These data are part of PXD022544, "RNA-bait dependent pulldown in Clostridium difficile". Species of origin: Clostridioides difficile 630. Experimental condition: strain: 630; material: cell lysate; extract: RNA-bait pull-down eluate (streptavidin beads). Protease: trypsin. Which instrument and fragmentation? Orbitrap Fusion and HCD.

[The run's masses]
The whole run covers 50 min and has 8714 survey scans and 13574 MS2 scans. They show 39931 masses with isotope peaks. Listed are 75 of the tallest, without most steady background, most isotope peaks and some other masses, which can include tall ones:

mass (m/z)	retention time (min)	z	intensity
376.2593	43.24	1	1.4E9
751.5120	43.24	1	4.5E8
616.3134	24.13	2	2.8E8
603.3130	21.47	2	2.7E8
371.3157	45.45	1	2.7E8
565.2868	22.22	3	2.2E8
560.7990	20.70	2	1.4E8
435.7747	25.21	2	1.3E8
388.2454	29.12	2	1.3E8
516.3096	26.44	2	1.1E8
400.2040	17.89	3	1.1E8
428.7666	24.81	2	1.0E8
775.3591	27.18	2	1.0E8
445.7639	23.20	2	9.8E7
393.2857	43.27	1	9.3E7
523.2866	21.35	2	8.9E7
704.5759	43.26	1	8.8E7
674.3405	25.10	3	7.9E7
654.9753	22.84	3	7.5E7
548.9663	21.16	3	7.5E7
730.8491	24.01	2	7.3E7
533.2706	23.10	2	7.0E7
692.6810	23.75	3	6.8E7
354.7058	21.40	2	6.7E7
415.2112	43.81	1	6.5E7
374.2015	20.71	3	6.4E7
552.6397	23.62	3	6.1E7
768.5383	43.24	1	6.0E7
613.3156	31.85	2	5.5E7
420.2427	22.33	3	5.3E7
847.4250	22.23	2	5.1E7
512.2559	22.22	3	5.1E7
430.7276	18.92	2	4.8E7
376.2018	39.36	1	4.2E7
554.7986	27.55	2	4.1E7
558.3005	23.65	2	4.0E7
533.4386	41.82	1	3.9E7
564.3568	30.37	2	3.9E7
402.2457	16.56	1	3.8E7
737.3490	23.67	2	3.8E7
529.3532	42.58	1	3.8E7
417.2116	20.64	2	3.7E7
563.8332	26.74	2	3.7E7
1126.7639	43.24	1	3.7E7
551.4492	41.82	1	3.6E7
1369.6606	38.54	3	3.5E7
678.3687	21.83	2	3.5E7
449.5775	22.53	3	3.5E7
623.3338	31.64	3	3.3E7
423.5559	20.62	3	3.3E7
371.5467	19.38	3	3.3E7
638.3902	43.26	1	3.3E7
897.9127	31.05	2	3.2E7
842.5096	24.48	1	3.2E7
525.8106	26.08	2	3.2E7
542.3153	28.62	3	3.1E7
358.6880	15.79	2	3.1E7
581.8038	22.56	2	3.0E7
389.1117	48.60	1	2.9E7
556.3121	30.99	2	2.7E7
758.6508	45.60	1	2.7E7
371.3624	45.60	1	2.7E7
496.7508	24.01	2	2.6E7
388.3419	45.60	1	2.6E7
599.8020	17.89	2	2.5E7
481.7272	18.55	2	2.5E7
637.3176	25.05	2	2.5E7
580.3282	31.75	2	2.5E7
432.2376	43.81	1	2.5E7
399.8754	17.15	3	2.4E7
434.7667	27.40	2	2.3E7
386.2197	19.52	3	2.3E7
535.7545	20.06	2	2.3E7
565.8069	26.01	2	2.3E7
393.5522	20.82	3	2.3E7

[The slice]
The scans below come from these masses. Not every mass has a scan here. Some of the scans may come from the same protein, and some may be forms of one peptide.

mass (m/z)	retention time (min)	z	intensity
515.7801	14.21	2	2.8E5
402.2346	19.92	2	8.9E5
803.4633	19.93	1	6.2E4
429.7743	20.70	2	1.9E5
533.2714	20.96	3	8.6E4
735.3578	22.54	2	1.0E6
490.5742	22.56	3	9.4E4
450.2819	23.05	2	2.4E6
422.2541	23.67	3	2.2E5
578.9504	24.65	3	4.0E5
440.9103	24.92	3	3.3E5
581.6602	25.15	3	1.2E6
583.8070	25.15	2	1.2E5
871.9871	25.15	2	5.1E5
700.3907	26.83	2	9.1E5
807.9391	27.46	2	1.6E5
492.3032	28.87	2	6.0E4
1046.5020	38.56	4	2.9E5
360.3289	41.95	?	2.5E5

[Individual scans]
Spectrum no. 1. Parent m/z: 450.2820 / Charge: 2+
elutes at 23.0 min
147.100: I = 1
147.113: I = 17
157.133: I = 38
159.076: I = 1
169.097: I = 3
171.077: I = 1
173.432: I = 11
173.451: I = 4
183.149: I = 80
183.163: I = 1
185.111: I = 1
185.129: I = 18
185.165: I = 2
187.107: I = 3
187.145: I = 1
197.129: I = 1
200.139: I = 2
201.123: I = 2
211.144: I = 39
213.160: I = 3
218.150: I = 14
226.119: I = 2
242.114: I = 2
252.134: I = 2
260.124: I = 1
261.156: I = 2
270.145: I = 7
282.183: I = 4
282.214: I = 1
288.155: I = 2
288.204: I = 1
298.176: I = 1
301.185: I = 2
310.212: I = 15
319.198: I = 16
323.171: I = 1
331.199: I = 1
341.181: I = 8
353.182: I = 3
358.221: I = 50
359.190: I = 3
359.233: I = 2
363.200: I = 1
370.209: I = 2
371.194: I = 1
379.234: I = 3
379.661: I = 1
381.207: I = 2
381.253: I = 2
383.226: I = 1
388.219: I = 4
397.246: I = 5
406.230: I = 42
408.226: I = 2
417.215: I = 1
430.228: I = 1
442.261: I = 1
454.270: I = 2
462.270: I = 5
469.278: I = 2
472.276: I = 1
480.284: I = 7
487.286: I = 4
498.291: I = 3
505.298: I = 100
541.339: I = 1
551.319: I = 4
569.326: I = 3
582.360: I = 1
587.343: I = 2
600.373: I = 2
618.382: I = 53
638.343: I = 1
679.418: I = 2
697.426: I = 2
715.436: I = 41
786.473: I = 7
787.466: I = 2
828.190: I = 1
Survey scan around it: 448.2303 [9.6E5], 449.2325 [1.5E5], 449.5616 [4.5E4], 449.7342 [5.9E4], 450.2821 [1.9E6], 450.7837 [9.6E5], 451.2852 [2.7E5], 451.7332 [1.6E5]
Peptide matches:
  IAPIVSTAK [99%]
From: Probable nitronate monooxygenase (CD630_21200, Q185Q7)
Marked peaks:
147.113 y1
157.133 a2
169.097 int(AP)
183.149 int(PI-28)
185.129 b2
185.165 int(IV-28)
187.107 int(VS)
200.139 y2-18
201.123 y2-17
211.144 int(PI)
213.160 int(IV)
218.150 y2
242.114 int(STA-18)
260.124 int(STA)
270.145 int(VST-18)
282.183 b3
288.155 int(VST)
301.185 y3-18
310.212 int(PIV)
319.198 y3
358.221 y7^2+
359.190 int(VSTA)
388.219 y4-18
397.246 int(PIVS)
406.230 y4
487.286 y5-18
498.291 int(PIVST)
505.298 y5
569.326 int(PIVSTA)
600.373 y6-18
618.382 y6
697.426 y7-18
715.436 y7
786.473 y8

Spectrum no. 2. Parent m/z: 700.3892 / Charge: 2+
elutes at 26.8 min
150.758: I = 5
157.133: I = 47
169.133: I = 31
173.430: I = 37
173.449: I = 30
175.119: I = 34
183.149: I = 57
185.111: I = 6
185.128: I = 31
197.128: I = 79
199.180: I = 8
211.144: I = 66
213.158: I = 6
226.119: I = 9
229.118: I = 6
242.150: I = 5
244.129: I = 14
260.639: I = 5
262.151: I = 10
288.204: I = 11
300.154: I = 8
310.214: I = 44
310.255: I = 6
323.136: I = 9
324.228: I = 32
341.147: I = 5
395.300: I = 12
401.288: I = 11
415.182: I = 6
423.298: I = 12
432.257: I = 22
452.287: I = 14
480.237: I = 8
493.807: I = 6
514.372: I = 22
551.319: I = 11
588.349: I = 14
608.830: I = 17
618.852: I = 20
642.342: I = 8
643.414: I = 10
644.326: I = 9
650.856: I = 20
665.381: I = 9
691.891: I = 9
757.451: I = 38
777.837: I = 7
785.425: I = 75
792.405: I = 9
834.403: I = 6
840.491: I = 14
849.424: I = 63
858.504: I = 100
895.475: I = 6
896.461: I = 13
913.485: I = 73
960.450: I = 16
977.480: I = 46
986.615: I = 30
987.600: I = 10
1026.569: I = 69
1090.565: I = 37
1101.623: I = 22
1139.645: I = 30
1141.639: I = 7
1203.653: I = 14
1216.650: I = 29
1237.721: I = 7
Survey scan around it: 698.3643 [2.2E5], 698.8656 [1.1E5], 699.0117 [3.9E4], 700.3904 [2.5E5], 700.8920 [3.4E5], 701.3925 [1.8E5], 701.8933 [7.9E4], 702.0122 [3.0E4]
Peptide matches:
  VPIIQGGM(+15.99)GVGISR [99%]
From: Probable nitronate monooxygenase (CD630_21200, Q185Q7)
Marked peaks:
169.133 a2
175.119 y1
197.128 b2
262.151 y2
310.214 b3
324.228 int(PII)
395.300 a4
423.298 b4
432.257 y4
452.287 int(PIIQ)
480.237 y10-18^2+
588.349 y6
642.342 y13-17^2+
650.856 y13^2+
785.425 y9-64
792.405 y8
849.424 y9
913.485 y10-64
960.450 y10-17
977.480 y10
1026.569 y11-64
1090.565 y11
1203.653 y12

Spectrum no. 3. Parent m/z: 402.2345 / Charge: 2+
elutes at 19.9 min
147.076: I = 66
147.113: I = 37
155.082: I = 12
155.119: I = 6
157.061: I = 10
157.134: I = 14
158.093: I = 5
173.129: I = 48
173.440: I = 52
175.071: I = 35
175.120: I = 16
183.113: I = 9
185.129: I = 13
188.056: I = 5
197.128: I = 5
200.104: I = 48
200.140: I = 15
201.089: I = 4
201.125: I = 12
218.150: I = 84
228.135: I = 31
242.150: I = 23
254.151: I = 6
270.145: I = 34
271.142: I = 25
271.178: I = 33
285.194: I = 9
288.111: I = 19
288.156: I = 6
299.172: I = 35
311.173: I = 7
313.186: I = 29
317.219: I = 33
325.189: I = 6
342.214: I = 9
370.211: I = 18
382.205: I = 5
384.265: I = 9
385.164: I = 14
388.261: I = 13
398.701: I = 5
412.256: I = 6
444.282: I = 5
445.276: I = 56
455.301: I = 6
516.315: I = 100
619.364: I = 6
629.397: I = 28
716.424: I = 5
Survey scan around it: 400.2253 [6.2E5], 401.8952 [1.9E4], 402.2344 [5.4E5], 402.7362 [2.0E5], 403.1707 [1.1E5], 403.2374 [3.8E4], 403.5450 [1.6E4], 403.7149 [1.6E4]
Peptide matches:
  SSLAGAVAK [99%]
From: Probable nitronate monooxygenase (CD630_21200, Q185Q7)
Marked peaks:
147.076 a2
147.113 y1
157.061 b2-18
157.134 int(LA-28)
175.071 b2
185.129 int(LA)
200.104 int(AGA)
200.140 y2-18
201.125 y2-17
218.150 y2
228.135 int(GAV)
242.150 int(LAG)
270.145 b3-18
288.156 b3
299.172 int(AGAV)
313.186 int(LAGA)
317.219 y3
445.276 y5
516.315 y6
629.397 y7
716.424 y8

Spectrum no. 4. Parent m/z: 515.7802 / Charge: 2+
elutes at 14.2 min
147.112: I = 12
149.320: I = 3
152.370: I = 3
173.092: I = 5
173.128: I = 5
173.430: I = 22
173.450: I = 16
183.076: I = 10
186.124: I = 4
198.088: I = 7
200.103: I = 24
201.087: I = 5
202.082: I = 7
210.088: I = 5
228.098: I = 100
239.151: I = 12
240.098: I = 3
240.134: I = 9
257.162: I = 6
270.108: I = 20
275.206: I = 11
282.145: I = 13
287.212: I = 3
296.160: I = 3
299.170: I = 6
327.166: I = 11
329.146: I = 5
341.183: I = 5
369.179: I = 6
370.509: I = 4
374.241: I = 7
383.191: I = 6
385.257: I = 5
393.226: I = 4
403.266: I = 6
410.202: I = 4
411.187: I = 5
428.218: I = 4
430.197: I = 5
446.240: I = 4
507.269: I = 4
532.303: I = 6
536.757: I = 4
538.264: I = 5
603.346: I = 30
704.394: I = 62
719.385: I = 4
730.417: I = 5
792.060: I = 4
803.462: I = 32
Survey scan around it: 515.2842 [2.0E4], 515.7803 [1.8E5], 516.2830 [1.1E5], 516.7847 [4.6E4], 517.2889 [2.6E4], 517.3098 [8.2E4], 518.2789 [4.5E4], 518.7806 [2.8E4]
Peptide matches:
  LQGEADAAKK [95%]
Marked peaks:
147.112 y1
275.206 y2
282.145 b3-17
299.170 b3
410.202 b4-18
411.187 b4-17
428.218 b4
507.269 prec-17^2+
532.303 y5
603.346 y6

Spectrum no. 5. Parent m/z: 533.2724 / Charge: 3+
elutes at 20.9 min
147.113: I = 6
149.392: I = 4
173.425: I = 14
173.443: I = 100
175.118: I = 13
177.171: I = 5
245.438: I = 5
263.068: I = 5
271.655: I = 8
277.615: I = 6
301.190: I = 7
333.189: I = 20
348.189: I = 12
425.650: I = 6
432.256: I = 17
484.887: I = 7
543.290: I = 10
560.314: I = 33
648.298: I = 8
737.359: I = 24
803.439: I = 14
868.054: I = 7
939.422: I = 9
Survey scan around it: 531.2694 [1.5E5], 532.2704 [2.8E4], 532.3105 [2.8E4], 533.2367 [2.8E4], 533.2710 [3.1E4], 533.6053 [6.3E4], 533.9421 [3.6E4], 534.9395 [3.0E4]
Peptide matches:
  KYIDM(+15.99)GASGVQVGTR [90%]
From: Probable nitronate monooxygenase (CD630_21200, Q185Q7)
Marked peaks:
175.118 y1
271.655 y5-18^2+
333.189 y3
432.256 y4
543.290 y5-17
560.314 y5
803.439 y8
939.422 b9

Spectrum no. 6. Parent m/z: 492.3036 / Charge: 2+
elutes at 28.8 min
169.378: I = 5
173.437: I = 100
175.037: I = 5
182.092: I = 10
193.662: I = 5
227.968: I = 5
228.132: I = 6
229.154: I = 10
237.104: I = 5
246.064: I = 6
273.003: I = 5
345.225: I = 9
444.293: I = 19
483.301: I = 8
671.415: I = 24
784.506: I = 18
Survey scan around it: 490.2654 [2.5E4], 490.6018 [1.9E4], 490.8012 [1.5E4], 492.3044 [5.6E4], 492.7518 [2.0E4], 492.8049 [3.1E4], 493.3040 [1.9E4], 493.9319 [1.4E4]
Peptide matches:
  QAINIVLGR [99%]
From: DNA repair protein RadA (radA, Q18CB3)
Marked peaks:
182.092 b2-18
345.225 y3
444.293 y4
483.301 prec-18^2+
671.415 y6
784.506 y7

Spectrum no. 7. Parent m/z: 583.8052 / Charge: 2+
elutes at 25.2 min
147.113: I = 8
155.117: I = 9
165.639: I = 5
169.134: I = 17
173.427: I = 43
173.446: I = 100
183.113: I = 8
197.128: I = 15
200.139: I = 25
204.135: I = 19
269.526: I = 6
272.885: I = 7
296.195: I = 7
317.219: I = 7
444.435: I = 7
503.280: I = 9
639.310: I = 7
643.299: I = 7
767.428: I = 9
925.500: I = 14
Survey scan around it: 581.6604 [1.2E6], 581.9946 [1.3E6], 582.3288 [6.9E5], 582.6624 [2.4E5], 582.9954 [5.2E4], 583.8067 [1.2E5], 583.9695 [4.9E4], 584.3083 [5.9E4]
Peptide matches:
  SGPGTSYSIIGK [90%]
From: SH3-domain protein (CD630_11350, Q18AZ7)
Marked peaks:
147.113 y1
204.135 y2
317.219 y3
767.428 y7
925.500 y9

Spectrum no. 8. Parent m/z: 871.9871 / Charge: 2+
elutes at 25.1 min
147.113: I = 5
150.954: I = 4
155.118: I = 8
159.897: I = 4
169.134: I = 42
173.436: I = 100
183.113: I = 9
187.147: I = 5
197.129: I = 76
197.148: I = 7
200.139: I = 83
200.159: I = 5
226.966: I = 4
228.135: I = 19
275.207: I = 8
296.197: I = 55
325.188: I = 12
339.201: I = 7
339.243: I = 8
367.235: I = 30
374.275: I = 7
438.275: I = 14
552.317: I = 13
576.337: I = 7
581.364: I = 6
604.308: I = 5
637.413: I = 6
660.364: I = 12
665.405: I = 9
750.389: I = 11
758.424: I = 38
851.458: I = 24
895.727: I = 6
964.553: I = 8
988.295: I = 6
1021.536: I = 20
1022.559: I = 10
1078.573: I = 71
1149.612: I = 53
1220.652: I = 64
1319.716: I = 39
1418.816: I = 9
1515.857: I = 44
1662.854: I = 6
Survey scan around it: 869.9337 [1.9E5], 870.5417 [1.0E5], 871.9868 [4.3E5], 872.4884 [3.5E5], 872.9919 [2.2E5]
Peptide matches:
  NIPVVAAGGITSSSDVKK [99%]
From: Probable nitronate monooxygenase (CD630_21200, Q185Q7)
Marked peaks:
147.113 y1
169.134 int(PV-28)
197.129 int(PV)
200.139 a2
228.135 b2
275.207 y2
296.197 int(PVV)
325.188 b3
367.235 int(PVVA)
374.275 y3
438.275 int(PVVAA)
576.337 y5
660.364 y14^2+
665.405 b7
750.389 y7
758.424 y16^2+
851.458 y8
1078.573 y11
1149.612 y12
1220.652 y13
1319.716 y14
1515.857 y16

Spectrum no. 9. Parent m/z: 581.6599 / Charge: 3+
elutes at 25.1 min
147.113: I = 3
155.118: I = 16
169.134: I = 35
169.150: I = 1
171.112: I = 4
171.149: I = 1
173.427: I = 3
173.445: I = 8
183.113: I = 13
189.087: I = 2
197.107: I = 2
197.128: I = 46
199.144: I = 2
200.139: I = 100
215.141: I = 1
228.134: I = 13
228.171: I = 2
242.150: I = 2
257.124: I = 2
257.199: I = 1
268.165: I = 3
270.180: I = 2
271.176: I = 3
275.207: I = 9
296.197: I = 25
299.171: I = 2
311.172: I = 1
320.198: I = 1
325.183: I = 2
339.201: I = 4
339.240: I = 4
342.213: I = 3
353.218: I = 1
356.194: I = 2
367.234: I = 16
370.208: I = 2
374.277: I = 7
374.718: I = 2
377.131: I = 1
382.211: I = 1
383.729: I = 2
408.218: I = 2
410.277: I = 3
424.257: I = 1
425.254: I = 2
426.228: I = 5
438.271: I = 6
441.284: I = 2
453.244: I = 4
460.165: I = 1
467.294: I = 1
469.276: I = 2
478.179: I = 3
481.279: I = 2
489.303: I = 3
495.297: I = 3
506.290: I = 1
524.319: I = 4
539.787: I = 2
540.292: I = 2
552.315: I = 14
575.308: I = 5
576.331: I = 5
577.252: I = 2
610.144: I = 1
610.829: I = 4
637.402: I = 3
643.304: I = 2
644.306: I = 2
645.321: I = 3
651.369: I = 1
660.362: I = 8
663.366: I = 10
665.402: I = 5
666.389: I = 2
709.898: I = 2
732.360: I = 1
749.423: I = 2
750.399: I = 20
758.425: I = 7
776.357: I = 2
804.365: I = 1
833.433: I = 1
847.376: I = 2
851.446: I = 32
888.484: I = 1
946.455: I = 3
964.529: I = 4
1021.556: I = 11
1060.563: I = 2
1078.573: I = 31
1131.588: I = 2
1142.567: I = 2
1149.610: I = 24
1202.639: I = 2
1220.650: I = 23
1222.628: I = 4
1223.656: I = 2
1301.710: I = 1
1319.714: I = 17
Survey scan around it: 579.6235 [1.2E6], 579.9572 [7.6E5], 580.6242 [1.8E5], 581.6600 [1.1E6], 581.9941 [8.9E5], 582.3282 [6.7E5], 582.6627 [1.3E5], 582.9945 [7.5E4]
The same neutral mass as scan 8, in a different charge state and at about the same time. The peaks in common include scan 8's y7, y8, y11, y12, y13, y14, y14^2+ and y16^2+.
Peptide matches:
  NIPVVAAGGITSSSDVKK [99%]
From: Probable nitronate monooxygenase (CD630_21200, Q185Q7)
Marked peaks:
147.113 y1
169.134 int(PV-28)
171.112 int(VA)
171.149 int(VV-28)
189.087 int(TS)
197.128 int(PV)
199.144 int(VV)
200.139 a2
215.141 int(IT)
228.134 b2
228.171 int(VK)
242.150 int(VAA)
257.124 int(AAGG)
257.199 y2-18
270.180 int(VVA)
275.207 y2
296.197 int(PVV)
299.171 int(VAAG)
325.183 b3
367.234 int(PVVA)
374.277 y3
377.131 int(SSSD)
424.257 b4
426.228 y8^2+
438.271 int(PVVAA)
489.303 y4
539.787 y11^2+
540.292 y11^2+ 13C
575.308 y12^2+
576.331 y5
610.829 y13^2+
637.402 a7
660.362 y14^2+
663.366 y6
665.402 b7
709.898 y15^2+
749.423 y16-18^2+
750.399 y7
758.425 y16^2+
833.433 y8-18
851.446 y8
964.529 y9
1021.556 y10
1060.563 y11-18
1078.573 y11
1149.610 y12
1202.639 y13-18
1220.650 y13
1301.710 y14-18
1319.714 y14

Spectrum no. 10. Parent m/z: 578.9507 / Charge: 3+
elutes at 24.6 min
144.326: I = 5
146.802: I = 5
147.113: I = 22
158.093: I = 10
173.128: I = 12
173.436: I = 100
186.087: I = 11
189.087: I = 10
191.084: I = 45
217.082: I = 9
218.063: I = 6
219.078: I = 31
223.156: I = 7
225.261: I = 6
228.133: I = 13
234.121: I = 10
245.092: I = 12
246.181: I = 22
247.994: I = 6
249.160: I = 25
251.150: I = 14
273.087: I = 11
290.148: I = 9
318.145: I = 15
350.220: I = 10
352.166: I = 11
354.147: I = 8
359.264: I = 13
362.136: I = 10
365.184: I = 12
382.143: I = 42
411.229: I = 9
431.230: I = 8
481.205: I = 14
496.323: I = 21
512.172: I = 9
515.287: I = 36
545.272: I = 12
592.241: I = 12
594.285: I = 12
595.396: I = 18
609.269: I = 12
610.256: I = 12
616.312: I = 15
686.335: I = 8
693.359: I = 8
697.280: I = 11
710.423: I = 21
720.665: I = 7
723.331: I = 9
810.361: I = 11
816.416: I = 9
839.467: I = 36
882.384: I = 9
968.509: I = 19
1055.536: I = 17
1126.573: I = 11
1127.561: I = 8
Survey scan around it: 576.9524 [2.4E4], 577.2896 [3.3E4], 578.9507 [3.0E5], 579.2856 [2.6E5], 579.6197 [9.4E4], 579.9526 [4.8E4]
Peptide matches:
  M(+15.99)AYINASEEDVHIVK [99%]
From: Probable nitronate monooxygenase (CD630_21200, Q185Q7)
Marked peaks:
147.113 y1
158.093 int(NA-28)
186.087 int(NA)
189.087 int(SE-28)
191.084 a2
217.082 int(SE)
219.078 b2
223.156 int(HI-28)
228.133 int(IN)
246.181 y2
251.150 int(HI)
318.145 b3-64
350.220 int(VHI)
354.147 a3
359.264 y3
382.143 b3
411.229 y7-18^2+
431.230 b4-64
481.205 int(EDVH)
496.323 y4
545.272 b5-64
592.241 b5-17
595.396 y5
609.269 b5
616.312 b6-64
710.423 y6
839.467 y7
968.509 y8
1055.536 y9
1126.573 y10

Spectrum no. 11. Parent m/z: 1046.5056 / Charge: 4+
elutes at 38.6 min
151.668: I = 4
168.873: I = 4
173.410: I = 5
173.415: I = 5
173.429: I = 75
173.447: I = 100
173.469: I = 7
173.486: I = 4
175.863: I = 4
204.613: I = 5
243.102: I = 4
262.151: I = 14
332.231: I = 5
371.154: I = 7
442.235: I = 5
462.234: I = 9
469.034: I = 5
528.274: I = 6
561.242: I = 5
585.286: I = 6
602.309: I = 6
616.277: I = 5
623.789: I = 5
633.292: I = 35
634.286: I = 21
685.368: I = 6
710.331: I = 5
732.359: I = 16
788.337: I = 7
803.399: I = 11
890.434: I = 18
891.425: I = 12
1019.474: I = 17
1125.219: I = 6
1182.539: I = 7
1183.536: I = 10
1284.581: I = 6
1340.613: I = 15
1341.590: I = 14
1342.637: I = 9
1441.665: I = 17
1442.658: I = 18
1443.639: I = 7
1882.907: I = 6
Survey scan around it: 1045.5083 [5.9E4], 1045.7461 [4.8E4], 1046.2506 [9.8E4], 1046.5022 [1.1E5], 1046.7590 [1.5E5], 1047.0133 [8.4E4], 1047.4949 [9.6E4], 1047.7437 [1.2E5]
Peptide matches: unassigned

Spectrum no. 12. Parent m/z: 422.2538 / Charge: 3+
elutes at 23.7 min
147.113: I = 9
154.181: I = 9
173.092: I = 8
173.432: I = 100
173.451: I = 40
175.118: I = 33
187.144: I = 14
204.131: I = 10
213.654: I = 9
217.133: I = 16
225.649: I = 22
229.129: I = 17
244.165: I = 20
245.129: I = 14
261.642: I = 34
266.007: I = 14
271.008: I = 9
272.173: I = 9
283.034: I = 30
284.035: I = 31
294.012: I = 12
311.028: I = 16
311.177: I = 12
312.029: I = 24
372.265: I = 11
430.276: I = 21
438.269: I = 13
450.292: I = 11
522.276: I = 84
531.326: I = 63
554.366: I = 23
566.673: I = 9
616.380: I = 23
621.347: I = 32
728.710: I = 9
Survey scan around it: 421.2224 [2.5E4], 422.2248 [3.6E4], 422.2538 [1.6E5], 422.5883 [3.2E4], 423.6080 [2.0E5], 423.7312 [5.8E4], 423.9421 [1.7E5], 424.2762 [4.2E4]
Peptide matches:
  LRHDVLTAIAR [99%]
From: Iron-dependent hydrogenase (CD630_08930, Q18A87)
Marked peaks:
175.118 y1
204.131 b3^2+
229.129 y2-17
261.642 b4^2+
311.177 b5^2+
430.276 y4
522.276 b4
531.326 y5
621.347 b5

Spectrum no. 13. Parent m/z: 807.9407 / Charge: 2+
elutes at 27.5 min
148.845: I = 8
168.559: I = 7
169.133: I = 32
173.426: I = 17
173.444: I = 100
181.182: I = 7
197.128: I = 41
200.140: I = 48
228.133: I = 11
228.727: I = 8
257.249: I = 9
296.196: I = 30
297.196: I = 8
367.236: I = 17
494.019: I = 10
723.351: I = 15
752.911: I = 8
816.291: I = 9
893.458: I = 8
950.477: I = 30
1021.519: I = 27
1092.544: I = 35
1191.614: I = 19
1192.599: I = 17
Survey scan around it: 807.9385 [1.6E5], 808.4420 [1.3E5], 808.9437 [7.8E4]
Compared with scan 9, this peptide measures about 128.09 Da lighter. The peaks in common include scan 9's b2. Moved by the same mass: scan 9's y8 to 723.351 (y7 here), y10 to 893.458 (y9 here), y11 to 950.477 (y10 here), y12 to 1021.519 (y11 here), y13 to 1092.544 (y12 here).
Peptide matches:
  NIPVVAAGGITSSSDVK [90%]
From: Probable nitronate monooxygenase (CD630_21200, Q185Q7)
Marked peaks:
200.140 a2
228.133 b2
296.196 int(PVV)
297.196 a3
723.351 y7
893.458 y9
950.477 y10
1021.519 y11
1092.544 y12
1191.614 y13

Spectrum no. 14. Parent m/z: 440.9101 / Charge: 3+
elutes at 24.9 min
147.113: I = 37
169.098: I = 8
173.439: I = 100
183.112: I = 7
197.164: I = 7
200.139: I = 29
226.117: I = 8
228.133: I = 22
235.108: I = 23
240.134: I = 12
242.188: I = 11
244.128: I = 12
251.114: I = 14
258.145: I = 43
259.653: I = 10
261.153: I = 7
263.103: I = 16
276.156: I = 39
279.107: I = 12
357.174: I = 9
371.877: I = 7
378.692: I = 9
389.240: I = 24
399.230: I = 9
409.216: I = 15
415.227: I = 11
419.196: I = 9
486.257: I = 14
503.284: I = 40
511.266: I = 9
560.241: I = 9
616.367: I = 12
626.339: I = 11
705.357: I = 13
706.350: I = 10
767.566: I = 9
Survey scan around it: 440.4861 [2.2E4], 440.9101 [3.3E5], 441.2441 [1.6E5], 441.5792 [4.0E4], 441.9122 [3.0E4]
Peptide matches:
  IKDFSNINLEK [99%]
From: Iron-dependent hydrogenase (CD630_08930, Q18A87)
Marked peaks:
147.113 y1
200.139 int(NI-28)
228.133 int(NI)
235.108 int(FS)
242.188 b2
244.128 b4-17^2+
258.145 y2-18
263.103 int(DF)
276.156 y2
389.240 y3
486.257 y4-17
503.284 y4
616.367 y5
705.357 b6

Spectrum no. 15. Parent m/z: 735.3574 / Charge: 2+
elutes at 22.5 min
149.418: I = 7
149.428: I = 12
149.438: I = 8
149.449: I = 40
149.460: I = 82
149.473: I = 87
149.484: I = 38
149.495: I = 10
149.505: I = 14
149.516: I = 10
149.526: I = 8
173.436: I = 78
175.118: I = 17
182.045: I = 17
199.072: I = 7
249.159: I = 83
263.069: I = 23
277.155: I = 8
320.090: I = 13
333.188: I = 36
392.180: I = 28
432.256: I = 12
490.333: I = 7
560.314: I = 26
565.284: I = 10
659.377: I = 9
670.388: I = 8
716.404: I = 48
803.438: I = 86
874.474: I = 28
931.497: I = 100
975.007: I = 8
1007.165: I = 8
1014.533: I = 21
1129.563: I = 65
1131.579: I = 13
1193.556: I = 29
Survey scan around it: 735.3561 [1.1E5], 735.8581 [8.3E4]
Relative to scan 5, this peptide measures about 128.10 Da lighter. Recurring here: that scan's y1, y3, y4, y5 and y8.
Peptide matches:
  YIDM(+15.99)GASGVQVGTR [99%]
From: Probable nitronate monooxygenase (CD630_21200, Q185Q7)
Marked peaks:
175.118 y1
249.159 a2
263.069 int(DM(+15.99))
277.155 b2
320.090 int(DM(+15.99)G)
333.188 y3
392.180 b3
432.256 y4
560.314 y5
659.377 y6
716.404 y7
803.438 y8
874.474 y9
931.497 y10
1014.533 y11-64
1129.563 y12-64
1193.556 y12

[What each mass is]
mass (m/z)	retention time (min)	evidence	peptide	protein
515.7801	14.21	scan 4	LQGEADAAKK	-
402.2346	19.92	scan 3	SSLAGAVAK	Probable nitronate monooxygenase (Q185Q7)
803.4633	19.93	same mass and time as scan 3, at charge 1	SSLAGAVAK	Probable nitronate monooxygenase (Q185Q7)
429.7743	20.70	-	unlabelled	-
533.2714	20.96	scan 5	KYIDM(+15.99)GASGVQVGTR	Probable nitronate monooxygenase (Q185Q7)
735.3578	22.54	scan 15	YIDM(+15.99)GASGVQVGTR	Probable nitronate monooxygenase (Q185Q7)
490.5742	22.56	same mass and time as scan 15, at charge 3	YIDM(+15.99)GASGVQVGTR	Probable nitronate monooxygenase (Q185Q7)
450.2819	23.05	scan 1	IAPIVSTAK	Probable nitronate monooxygenase (Q185Q7)
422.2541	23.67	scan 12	LRHDVLTAIAR	Iron-dependent hydrogenase (Q18A87)
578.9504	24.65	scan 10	M(+15.99)AYINASEEDVHIVK	Probable nitronate monooxygenase (Q185Q7)
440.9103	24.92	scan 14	IKDFSNINLEK	Iron-dependent hydrogenase (Q18A87)
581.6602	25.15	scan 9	NIPVVAAGGITSSSDVKK	Probable nitronate monooxygenase (Q185Q7)
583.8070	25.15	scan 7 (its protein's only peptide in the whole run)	SGPGTSYSIIGK	SH3-domain protein (Q18AZ7) (rests on one peptide)
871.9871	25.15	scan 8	NIPVVAAGGITSSSDVKK	Probable nitronate monooxygenase (Q185Q7)
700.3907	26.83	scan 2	VPIIQGGM(+15.99)GVGISR	Probable nitronate monooxygenase (Q185Q7)
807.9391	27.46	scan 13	NIPVVAAGGITSSSDVK	Probable nitronate monooxygenase (Q185Q7)
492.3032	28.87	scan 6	QAINIVLGR	radA
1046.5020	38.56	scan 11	unlabelled	-
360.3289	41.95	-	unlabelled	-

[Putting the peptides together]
- Scans 1, 2, 3, 5, 8, 9, 10, 13 and 15: 8 peptides of Probable nitronate monooxygenase (CD630_21200, Q185Q7). These scans cover residues 14-36, 130-138, 205-236 and 251-265 of its 352 residues.
- Scans 12 and 14: 2 peptides of Iron-dependent hydrogenase (CD630_08930, Q18A87). These scans cover residues 11-21 and 486-496 of its 496 residues.